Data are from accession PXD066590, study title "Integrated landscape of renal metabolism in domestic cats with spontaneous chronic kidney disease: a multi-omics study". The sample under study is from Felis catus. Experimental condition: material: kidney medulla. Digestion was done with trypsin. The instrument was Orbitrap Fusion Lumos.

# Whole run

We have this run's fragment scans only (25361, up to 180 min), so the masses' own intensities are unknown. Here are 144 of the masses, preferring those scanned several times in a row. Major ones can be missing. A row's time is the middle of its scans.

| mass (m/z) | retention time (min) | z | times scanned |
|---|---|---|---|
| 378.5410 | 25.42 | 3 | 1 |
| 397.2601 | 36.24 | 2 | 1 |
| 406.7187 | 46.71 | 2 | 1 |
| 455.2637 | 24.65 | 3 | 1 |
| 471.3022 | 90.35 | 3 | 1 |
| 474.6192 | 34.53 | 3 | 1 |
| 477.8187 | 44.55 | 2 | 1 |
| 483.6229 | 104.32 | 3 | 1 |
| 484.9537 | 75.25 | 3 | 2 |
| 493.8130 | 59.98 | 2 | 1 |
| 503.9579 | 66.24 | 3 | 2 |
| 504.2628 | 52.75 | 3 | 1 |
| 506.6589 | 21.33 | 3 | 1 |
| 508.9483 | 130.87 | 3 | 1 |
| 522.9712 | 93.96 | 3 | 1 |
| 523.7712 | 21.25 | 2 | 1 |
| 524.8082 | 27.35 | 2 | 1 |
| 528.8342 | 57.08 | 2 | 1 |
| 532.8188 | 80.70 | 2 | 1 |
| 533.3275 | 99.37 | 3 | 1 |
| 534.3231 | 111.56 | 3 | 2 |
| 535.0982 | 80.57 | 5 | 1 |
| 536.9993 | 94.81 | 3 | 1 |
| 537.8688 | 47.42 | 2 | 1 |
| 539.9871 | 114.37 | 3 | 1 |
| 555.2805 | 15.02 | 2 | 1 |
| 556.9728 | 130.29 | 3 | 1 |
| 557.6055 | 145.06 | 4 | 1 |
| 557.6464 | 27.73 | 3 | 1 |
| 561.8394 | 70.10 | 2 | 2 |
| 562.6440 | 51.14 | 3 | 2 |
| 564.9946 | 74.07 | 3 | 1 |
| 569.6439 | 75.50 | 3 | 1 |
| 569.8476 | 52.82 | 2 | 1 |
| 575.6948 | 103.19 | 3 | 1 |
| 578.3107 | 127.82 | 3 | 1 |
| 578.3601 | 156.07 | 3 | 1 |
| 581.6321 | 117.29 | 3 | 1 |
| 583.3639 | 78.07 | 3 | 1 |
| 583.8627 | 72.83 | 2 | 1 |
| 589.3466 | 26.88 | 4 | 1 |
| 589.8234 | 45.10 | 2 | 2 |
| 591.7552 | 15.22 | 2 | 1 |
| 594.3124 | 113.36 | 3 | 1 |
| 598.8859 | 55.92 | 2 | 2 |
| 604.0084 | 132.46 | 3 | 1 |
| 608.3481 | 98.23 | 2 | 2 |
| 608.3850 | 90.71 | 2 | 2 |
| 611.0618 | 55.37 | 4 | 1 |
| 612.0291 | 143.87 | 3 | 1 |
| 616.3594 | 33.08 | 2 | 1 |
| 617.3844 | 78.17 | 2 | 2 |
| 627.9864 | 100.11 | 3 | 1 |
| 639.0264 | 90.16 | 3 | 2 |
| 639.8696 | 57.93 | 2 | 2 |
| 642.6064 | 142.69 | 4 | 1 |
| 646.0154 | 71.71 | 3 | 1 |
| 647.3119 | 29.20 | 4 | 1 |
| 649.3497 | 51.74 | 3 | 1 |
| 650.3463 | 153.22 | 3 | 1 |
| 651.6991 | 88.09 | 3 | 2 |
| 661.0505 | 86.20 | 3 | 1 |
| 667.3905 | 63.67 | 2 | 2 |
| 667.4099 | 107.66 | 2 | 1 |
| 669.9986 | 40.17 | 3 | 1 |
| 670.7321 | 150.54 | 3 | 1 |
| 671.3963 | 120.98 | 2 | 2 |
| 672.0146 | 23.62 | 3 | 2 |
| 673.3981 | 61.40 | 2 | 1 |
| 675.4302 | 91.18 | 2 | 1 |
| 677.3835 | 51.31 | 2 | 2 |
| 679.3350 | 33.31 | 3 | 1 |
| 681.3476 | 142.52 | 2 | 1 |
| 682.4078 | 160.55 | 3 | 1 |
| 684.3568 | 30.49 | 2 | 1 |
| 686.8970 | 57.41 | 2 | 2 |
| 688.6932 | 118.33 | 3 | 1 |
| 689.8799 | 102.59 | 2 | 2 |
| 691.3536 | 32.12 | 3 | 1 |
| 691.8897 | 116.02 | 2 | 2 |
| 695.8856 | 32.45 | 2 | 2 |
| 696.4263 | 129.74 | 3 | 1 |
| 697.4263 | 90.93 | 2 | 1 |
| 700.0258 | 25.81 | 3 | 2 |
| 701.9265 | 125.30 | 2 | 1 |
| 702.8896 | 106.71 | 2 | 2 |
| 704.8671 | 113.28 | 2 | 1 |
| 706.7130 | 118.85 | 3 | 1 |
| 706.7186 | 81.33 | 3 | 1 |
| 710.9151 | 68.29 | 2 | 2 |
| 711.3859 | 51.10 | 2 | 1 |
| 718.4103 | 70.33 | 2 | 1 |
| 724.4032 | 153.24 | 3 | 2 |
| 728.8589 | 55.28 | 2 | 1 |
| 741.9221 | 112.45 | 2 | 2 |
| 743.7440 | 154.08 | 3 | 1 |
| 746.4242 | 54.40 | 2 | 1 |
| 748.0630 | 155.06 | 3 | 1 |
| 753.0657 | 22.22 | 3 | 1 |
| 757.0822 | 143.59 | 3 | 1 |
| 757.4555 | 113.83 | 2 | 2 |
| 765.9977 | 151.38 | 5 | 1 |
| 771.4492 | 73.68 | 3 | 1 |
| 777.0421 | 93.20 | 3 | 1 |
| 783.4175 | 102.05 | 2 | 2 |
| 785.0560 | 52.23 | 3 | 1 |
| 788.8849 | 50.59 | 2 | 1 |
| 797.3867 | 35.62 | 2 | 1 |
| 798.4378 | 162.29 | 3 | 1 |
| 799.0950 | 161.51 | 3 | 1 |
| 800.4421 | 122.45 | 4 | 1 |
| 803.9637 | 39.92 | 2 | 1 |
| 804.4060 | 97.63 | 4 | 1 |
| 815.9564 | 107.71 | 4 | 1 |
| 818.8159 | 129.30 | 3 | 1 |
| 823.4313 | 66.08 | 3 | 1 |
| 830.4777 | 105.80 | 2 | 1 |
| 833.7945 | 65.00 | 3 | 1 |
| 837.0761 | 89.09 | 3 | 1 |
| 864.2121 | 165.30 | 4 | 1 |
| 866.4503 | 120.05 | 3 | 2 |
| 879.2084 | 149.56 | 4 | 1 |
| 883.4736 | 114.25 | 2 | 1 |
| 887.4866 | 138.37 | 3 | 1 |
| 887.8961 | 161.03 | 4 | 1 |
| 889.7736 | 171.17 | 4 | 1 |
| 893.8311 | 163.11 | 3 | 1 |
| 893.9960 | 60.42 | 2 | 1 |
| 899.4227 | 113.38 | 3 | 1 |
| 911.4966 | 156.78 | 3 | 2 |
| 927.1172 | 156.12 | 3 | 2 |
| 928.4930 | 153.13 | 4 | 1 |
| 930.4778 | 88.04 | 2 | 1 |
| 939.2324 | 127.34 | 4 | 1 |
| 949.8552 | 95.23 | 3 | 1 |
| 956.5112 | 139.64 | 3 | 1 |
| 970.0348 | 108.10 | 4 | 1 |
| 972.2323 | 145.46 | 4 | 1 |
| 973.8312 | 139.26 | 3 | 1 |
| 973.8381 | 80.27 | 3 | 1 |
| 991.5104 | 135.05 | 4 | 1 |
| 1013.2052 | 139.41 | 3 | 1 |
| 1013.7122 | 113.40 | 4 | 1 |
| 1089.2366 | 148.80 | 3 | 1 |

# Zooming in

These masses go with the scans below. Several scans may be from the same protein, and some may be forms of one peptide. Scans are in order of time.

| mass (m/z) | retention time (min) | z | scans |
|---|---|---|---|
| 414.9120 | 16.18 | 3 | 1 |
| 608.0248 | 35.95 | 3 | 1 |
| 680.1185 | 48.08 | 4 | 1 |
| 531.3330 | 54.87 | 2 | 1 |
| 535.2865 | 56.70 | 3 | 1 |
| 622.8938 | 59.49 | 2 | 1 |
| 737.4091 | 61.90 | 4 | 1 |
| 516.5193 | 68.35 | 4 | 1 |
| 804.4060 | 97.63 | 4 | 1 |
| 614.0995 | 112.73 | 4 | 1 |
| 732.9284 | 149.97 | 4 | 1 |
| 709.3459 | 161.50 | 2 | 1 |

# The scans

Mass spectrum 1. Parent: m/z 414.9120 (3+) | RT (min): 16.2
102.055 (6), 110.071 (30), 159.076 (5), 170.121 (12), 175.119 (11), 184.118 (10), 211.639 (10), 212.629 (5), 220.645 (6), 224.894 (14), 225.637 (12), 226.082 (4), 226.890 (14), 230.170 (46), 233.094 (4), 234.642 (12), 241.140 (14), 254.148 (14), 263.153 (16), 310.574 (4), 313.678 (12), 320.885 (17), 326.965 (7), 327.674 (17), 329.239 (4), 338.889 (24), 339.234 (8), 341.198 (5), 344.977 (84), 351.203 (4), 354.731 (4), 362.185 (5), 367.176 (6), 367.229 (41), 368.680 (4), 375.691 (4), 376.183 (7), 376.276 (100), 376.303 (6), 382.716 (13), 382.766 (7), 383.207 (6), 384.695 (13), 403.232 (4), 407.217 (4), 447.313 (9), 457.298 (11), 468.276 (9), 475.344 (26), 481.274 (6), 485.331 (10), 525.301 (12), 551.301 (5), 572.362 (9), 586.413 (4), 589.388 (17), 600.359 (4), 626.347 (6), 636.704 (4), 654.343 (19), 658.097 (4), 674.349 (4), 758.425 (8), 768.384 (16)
Labelled peaks: 376.276 y(1)+ +K(tmt), 475.344 y(2)+ +V, 589.388 y(3)+ +N, 367.229 b(1)+ +(tmt)-H, 184.118 b(1)++, 468.276 b(2)+ +T, 234.642 b(2)++, 525.301 b(3)+ +G, 263.153 b(3)++, 654.343 b(4)+ +E, 327.674 b(4)++, 768.384 b(5)+ +N, 384.695 b(5)++, 572.362 y(3)-NH3+, 351.203 y(4)-NH3++, 758.425 y(5)-NH3+, 225.637 b(2)-H2O++, 254.148 b(3)-H2O++, 375.691 b(5)-H2O++, 376.183 b(5)-NH3++, 339.234 a(1)+, 626.347 a(4)+, 159.076 internal TG, 102.055 imm E, 110.071 imm H, 230.170 cleaved tag
Suggested sequence: (tmt)-HTGENVK(tmt) (near certain)
From: Cordon-bleu ubiquitin-like domain-containing protein (COBLL1, A0ABI7ZJ39)

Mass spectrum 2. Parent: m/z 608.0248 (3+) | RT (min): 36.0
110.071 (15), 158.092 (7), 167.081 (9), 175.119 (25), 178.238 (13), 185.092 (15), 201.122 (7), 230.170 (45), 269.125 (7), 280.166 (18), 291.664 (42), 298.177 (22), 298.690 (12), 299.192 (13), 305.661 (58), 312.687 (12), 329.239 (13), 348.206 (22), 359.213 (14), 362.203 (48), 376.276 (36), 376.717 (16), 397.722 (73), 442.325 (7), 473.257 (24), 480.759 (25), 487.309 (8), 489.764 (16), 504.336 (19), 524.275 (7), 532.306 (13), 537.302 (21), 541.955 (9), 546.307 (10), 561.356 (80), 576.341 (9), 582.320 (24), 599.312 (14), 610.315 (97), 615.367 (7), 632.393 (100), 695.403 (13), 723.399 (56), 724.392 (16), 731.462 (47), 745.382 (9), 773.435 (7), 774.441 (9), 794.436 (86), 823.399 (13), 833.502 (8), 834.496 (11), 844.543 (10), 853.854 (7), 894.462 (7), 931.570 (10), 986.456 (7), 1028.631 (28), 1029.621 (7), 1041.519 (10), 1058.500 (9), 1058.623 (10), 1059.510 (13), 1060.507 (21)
Labelled peaks: 376.276 y(1)+ +K(tmt), 504.336 y(2)+ +Q, 561.356 y(3)+ +G, 632.393 y(4)+ +A, 731.462 y(5)+ +V, 844.543 y(6)+ +L, 931.570 y(7)+ +S, 1028.631 y(8)+ +P, 359.213 b(1)+ +(tmt)-E, 473.257 b(2)+ +N, 610.315 b(3)+ +H, 305.661 b(3)++, 723.399 b(4)+ +L, 362.203 b(4)++, 794.436 b(5)+ +A, 397.722 b(5)++, 489.764 b(7)++ +PS, 546.307 b(8)++ +L, 487.309 y(2)-NH3+, 615.367 y(4)-NH3+, 480.759 b(7)-H2O++, 537.302 b(8)-H2O++, 582.320 a(3)+, 695.403 a(4)+, 167.081 internal PS-H2O, 185.092 internal PS, 201.122 internal SL, 280.166 internal PSL-H2O, 298.177 internal PSL, 110.071 imm H, 230.170 cleaved tag
Suggested sequence: (tmt)-ENHLAPSLVAGQK(tmt) (near certain)
From: Cordon-bleu ubiquitin-like domain-containing protein (COBLL1, A0ABI7ZJ39)

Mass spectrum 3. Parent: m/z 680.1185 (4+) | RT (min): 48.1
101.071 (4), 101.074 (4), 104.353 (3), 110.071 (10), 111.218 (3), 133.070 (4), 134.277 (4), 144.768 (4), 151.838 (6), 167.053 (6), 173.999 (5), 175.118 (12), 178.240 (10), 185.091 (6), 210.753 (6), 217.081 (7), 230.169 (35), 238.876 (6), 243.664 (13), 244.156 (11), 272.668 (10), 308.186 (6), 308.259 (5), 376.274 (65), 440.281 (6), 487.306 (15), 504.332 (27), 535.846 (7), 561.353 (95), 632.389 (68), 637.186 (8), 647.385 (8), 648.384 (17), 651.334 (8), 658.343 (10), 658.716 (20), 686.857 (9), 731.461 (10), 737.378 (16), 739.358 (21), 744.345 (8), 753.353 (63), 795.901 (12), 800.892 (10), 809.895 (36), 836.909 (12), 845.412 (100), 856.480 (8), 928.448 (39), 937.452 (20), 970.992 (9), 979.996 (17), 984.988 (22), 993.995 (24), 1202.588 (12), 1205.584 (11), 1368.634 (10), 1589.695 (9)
Against scan 2, the neutral mass is about 895.39 Da heavier. Recurring here: scan 2's y(1)+, y(2)+, y(3)+, y(4)+ and y(5)+. Moved by the same mass, divided by the ion's charge: scan 2's b(2)+ to 1368.634 (b(10)+ here), b(3)++ to 753.353 (b(11)++ here), b(4)++ to 809.895 (b(12)++ here), b(5)++ to 845.412 (b(13)++ here), b(7)++ to 937.452 (b(15)++ here).
Labelled peaks: 376.274 y(1)+ +K(tmt), 504.332 y(2)+ +Q, 561.353 y(3)+ +G, 632.389 y(4)+ +A, 731.461 y(5)+ +V, 217.081 b(2)+ +TD, 1368.634 b(10)+, 753.353 b(11)++ +H, 809.895 b(12)++ +L, 845.412 b(13)++ +A, 937.452 b(15)++ +PS, 993.995 b(16)++ +L, 487.306 y(2)-NH3+, 244.156 y(2)-NH3++, 272.668 y(3)-NH3++, 308.186 y(4)-NH3++, 744.345 b(11)-H2O++, 800.892 b(12)-H2O++, 928.448 b(15)-H2O++, 984.988 b(16)-H2O++, 185.091 internal PS, 101.071 imm Q, 110.071 imm H, 230.169 cleaved tag
Suggested sequence: TDTAESYK(tmt)ENHLAPSLVAGQK(tmt) (near certain)
From: Cordon-bleu ubiquitin-like domain-containing protein (COBLL1, A0ABI7ZJ39)

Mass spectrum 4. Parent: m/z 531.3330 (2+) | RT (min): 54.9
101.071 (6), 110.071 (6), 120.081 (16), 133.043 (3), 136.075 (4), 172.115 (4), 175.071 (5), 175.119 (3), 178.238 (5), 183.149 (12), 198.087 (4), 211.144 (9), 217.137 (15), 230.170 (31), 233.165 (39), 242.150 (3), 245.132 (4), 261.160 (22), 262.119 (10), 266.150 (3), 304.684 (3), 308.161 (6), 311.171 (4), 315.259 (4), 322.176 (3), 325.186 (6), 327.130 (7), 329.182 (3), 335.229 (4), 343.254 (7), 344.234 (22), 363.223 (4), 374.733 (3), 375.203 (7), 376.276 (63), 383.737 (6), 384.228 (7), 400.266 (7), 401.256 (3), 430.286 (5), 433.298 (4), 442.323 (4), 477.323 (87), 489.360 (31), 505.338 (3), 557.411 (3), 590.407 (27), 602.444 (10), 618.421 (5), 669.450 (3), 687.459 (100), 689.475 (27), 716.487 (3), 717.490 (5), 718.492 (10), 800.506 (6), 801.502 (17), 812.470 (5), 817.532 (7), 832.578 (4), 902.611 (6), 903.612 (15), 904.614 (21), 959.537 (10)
Labelled peaks: 376.276 y(1)+ +K(tmt), 489.360 y(2)+ +I, 602.444 y(3)+ +L, 689.475 y(4)+ +S, 817.532 y(5)+ +Q, 245.132 b(2)+ +ML, 800.506 y(5)-NH3+, 400.266 y(5)-H2O++, 217.137 a(2)+, 311.171 internal LQS-H2O, 329.182 internal LQS, 101.071 imm Q, 230.170 cleaved tag
Suggested sequence: MLQSLIK(tmt) (near certain)
From: ATP synthase membrane subunit 6.8PL (ATP5MJ, A0ABI7X8G5)

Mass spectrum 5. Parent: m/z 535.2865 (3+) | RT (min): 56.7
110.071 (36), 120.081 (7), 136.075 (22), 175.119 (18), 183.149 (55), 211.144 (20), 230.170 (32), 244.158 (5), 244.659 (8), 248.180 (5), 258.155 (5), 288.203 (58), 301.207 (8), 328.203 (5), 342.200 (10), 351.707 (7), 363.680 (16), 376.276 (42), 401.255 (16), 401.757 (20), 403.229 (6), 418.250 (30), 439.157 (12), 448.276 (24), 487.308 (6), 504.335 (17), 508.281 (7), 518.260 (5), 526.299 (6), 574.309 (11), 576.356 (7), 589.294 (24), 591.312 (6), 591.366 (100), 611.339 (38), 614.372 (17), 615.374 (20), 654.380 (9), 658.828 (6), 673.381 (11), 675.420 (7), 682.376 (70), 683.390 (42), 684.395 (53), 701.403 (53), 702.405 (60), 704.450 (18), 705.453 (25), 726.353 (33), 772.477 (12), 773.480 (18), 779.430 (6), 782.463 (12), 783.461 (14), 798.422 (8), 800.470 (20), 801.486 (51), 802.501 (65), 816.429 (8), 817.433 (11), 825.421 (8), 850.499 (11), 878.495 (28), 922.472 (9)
Labelled peaks: 175.119 y(1)+ +R, 288.203 y(2)+ +L, 403.229 y(3)+ +D, 518.260 y(4)+ +D, 589.294 y(5)+ +A, 726.353 y(6)+ +H, 363.680 y(6)++, 825.421 y(7)+ +V, 922.472 y(8)+ +P, 301.207 b(1)+ +(tmt)-A, 448.276 b(2)+ +F, 611.339 b(3)+ +Y, 682.376 b(4)+ +A, 779.430 b(5)+ +P, 878.495 b(6)+ +V, 508.281 b(7)++ +H, 658.828 b(10)++ +ADD, 654.380 a(4)+, 850.499 a(6)+, 439.157 internal HADD, 110.071 imm H, 120.081 imm F, 136.075 imm Y, 230.170 cleaved tag
Suggested sequence: (tmt)-AFYAPVHADDLR (near certain)
From: Solute carrier family 12 member 2 (SLC12A2, A0ABI7YV03)

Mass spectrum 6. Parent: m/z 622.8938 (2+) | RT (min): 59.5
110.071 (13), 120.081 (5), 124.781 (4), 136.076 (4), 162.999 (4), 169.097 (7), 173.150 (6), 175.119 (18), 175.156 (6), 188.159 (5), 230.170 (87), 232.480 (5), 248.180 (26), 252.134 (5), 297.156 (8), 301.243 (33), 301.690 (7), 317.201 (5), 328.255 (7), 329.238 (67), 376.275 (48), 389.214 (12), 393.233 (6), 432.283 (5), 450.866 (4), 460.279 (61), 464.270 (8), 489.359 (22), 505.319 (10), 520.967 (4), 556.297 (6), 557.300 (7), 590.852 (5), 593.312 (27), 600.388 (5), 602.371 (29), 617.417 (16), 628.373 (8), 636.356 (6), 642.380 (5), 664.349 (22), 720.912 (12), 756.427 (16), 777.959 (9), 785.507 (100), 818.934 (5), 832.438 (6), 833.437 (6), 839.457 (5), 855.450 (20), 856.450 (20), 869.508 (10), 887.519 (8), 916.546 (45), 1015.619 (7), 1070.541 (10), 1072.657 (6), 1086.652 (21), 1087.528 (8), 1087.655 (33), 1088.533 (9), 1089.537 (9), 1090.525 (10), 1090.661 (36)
Labelled peaks: 376.275 y(1)+ +K(tmt), 489.359 y(2)+ +L, 617.417 y(3)+ +Q, 785.507 y(5)+ +PA, 916.546 y(6)+ +M, 329.238 b(1)+ +(tmt)-V, 460.279 b(2)+ +M, 628.373 b(4)+ +PA, 756.427 b(5)+ +Q, 869.508 b(6)+ +L, 600.388 y(3)-NH3+, 301.243 a(1)+, 432.283 a(2)+, 169.097 internal PA, 297.156 internal PAQ, 230.170 cleaved tag
Suggested sequence: (tmt)-VMPAQLK(tmt) (near certain)
From: 26S proteasome non-ATPase regulatory subunit 1 (PSMD1, A0ABI7YI52)

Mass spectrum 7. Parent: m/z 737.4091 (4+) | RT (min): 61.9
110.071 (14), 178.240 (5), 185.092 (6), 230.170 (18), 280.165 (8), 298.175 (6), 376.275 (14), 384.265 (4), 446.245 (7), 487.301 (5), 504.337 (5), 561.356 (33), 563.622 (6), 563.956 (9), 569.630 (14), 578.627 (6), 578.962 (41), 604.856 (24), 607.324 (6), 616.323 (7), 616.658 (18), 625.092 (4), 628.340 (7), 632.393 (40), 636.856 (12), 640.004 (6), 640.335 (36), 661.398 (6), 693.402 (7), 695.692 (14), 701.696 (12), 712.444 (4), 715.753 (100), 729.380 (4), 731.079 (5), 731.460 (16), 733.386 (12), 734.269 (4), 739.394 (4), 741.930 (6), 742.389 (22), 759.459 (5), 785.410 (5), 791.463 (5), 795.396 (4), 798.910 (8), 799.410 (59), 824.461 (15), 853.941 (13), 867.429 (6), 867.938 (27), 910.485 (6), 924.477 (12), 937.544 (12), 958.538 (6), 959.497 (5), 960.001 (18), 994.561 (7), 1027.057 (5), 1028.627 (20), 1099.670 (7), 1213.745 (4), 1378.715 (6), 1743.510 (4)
Against scan 3, the neutral mass is about 229.16 Da heavier. Shared peaks include scan 3's y(1)+, y(2)+, y(3)+, y(4)+ and y(5)+. Shifted by that mass, divided by the ion's charge: that scan's b(2)+ to 446.245, b(11)++ to 867.938, b(12)++ to 924.477, b(13)++ to 960.001.
Labelled peaks: 376.275 y(1)+ +K(tmt), 504.337 y(2)+ +Q, 561.356 y(3)+ +G, 632.393 y(4)+ +A, 731.460 y(5)+ +V, 1028.627 y(8)+ +PSL, 1099.670 y(9)+ +A, 446.245 b(2)+ +(tmt)-TD, 742.389 b(9)++, 799.410 b(10)++ +N, 867.938 b(11)++ +H, 578.962 b(11)+++, 924.477 b(12)++ +L, 616.658 b(12)+++, 960.001 b(13)++ +A, 640.335 b(13)+++, 701.696 b(15)+++ +PS, 739.394 b(16)+++ +L, 487.301 y(2)-NH3+, 733.386 b(9)-H2O++, 185.092 internal PS, 280.165 internal PSL-H2O, 298.175 internal PSL, 110.071 imm H, 230.170 cleaved tag
Suggested sequence: (tmt)-TDTAESYK(tmt)ENHLAPSLVAGQK(tmt) (near certain)
From: Cordon-bleu ubiquitin-like domain-containing protein (COBLL1, A0ABI7ZJ39)

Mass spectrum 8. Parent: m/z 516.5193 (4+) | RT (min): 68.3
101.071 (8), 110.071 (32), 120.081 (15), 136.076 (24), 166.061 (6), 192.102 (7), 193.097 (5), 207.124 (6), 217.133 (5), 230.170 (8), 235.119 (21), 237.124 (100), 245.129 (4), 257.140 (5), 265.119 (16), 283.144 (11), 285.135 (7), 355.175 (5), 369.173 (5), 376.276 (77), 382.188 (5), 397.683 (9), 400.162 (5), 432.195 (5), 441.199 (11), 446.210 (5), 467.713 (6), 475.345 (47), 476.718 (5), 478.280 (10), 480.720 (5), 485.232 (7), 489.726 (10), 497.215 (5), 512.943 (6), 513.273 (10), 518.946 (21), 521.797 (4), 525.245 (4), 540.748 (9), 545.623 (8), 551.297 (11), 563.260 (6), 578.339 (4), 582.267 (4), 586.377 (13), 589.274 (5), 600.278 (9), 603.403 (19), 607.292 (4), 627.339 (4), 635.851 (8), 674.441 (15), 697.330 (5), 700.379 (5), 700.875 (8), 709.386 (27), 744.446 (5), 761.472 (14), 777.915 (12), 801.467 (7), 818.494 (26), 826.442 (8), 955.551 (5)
Labelled peaks: nothing assigned
Suggested sequence: no peptide assigned

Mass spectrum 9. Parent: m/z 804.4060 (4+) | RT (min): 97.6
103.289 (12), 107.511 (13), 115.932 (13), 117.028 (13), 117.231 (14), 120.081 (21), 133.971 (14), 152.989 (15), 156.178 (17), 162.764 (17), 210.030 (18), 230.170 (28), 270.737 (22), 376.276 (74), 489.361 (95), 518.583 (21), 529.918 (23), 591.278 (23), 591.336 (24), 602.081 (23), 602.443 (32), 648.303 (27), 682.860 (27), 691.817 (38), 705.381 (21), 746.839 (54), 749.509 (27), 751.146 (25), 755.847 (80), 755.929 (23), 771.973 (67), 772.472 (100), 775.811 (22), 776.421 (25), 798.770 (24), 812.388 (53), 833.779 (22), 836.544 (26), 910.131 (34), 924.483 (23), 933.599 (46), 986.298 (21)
Labelled peaks: 376.276 y(1)+ +K(tmt), 489.361 y(2)+ +L, 602.443 y(3)+ +I, 749.509 y(4)+ +F, 836.544 y(5)+ +S, 933.599 y(6)+ +P, 591.278 b(9)++, 648.303 b(10)++ +N, 691.817 b(11)++ +S, 755.847 b(12)++ +Q, 812.388 b(13)++ +I, 746.839 b(12)-H2O++, 120.081 imm F, 230.170 cleaved tag
Suggested sequence: (tmt)-GNNSAHNEQNSQIPSPTDC(cam)PSFILK(tmt) isolated at M+1 (very likely)
From: Cordon-bleu ubiquitin-like domain-containing protein (COBLL1, A0ABI7ZJ39)

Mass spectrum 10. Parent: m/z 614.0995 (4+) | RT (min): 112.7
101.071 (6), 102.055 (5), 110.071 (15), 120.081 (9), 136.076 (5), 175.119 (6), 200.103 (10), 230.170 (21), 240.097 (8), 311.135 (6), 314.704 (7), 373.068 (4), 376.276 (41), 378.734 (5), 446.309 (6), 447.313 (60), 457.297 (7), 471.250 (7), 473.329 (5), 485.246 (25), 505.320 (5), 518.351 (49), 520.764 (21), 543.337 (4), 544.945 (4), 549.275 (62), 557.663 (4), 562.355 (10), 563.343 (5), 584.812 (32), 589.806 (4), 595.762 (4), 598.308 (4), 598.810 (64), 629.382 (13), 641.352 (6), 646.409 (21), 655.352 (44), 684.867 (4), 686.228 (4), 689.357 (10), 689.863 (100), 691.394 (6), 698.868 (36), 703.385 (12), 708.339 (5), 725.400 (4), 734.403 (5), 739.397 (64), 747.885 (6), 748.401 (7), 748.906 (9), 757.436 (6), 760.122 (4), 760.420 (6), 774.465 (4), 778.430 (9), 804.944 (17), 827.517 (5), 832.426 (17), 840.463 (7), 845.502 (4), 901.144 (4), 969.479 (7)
Labelled peaks: 376.276 y(1)+ +K(tmt), 447.313 y(2)+ +A, 518.351 y(3)+ +A, 646.409 y(4)+ +Q, 774.465 y(5)+ +Q, 845.502 y(6)+ +A, 703.385 b(5)+, 832.426 b(6)+ +E, 969.479 b(7)+ +H, 485.246 b(7)++, 520.764 b(8)++ +A, 549.275 b(9)++ +G, 598.810 b(10)++ +V, 655.352 b(11)++ +I, 698.868 b(12)++ +S, 748.401 b(13)++ +V, 804.944 b(14)++ +L, 840.463 b(15)++ +A, 757.436 y(5)-NH3+, 589.806 b(10)-H2O++, 689.863 b(12)-H2O++, 739.397 b(13)-H2O++, 473.329 a(3)+, 200.103 internal AQ, 101.071 imm Q, 102.055 imm E, 110.071 imm H, 230.170 cleaved tag, 748.906 b(13)++ isotope
Suggested sequence: (tmt)-GTLSDEHAGVISVLAQQAAK(tmt) (near certain)
From: Ragulator complex protein LAMTOR5 (LAMTOR5, A0ABI7Y8D0)

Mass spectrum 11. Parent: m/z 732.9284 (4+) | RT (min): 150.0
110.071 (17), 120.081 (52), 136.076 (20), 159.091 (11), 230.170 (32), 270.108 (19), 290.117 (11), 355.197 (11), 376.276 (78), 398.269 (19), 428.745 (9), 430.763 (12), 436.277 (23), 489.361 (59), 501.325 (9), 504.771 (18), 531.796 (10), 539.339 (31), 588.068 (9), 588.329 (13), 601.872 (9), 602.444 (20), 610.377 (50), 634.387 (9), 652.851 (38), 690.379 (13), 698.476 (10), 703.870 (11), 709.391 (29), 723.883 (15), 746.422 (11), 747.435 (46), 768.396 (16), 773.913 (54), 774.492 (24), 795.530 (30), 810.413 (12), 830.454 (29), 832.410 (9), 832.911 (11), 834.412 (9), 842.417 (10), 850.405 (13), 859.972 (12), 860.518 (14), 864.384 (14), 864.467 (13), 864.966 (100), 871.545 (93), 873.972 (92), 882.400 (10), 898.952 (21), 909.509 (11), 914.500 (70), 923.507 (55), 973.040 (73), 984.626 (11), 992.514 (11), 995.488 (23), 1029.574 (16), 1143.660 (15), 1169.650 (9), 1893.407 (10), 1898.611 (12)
Labelled peaks: 376.276 y(1)+ +K(tmt), 489.361 y(2)+ +I, 602.444 y(3)+ +I, 774.492 y(5)+ +GD, 871.545 y(6)+ +P, 436.277 y(6)++, 984.626 y(7)+ +L, 832.410 b(5)+, 652.851 b(7)++ +K(tmt)D, 709.391 b(8)++ +I, 773.913 b(9)++ +E, 830.454 b(10)++ +L, 873.972 b(11)++ +S, 923.507 b(12)++ +V, 973.040 b(13)++ +V, 1029.574 b(14)++ +L, 864.966 b(11)-H2O++, 914.500 b(12)-H2O++, 270.108 internal PGD, 230.170 cleaved tag
Suggested sequence: (tmt)-ENMIDK(tmt)DIELSVVLPGDIIK(tmt) (near certain)
From: Cordon-bleu ubiquitin-like domain-containing protein (COBLL1, A0ABI7ZJ39)

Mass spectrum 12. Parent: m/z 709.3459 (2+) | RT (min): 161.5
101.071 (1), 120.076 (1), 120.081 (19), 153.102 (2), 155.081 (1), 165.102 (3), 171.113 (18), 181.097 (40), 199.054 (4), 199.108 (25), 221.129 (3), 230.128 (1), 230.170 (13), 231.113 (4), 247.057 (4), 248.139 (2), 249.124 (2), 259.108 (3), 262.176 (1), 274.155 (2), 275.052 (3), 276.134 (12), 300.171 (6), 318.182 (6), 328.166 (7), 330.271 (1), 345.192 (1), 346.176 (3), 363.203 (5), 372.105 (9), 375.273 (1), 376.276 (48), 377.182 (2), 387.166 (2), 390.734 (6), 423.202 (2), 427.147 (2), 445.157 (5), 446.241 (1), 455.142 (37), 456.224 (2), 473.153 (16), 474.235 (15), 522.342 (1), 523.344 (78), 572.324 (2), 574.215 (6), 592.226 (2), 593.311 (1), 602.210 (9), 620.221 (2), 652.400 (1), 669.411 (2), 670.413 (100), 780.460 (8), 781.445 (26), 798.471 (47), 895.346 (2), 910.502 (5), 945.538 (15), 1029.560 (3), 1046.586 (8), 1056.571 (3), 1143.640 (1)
Labelled peaks: 523.344 y(2)+ +K(tmt)F, 474.235 b(2)+ +(tmt)-ED, 895.346 b(5)+ +C(cam)C(cam)T, 456.224 b(2)-H2O+, 446.241 a(2)+, 120.081 imm F, 230.170 cleaved tag
Suggested sequence: (tmt)-EDC(cam)C(cam)TK(tmt)F (likely)
From: Glycoprotein M6B (GPM6B, A0ABI7VZ01), if the peptide is right

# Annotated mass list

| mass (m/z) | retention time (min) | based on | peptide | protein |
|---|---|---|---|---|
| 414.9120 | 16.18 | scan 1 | (tmt)-HTGENVK(tmt) | COBLL1 |
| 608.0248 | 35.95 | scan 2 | (tmt)-ENHLAPSLVAGQK(tmt) | COBLL1 |
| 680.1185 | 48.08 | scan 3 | TDTAESYK(tmt)ENHLAPSLVAGQK(tmt) | COBLL1 |
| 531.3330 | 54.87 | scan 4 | MLQSLIK(tmt) | ATP5MJ |
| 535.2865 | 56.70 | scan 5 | (tmt)-AFYAPVHADDLR | SLC12A2 |
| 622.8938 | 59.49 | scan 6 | (tmt)-VMPAQLK(tmt) | PSMD1 |
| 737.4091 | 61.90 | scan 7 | (tmt)-TDTAESYK(tmt)ENHLAPSLVAGQK(tmt) | COBLL1 |
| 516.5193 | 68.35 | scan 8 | unassigned | - |
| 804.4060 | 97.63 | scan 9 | (tmt)-GNNSAHNEQNSQIPSPTDC(cam)PSFILK(tmt) isolated at M+1 | COBLL1 |
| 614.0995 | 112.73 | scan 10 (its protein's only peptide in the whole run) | (tmt)-GTLSDEHAGVISVLAQQAAK(tmt) | LAMTOR5 (rests on one peptide) |
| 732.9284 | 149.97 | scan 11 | (tmt)-ENMIDK(tmt)DIELSVVLPGDIIK(tmt) | COBLL1 |
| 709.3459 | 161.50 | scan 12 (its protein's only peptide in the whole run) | (tmt)-EDC(cam)C(cam)TK(tmt)F (uncertain) | GPM6B, if the peptide is right (rests on one peptide) |

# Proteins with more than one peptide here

- Scans 1, 2, 3, 7, 9 and 11: 5 peptides of Cordon-bleu ubiquitin-like domain-containing protein (COBLL1, A0ABI7ZJ39). These scans cover residues 80-99, 638-658, 837-843 and 1111-1135 of its 1197 residues.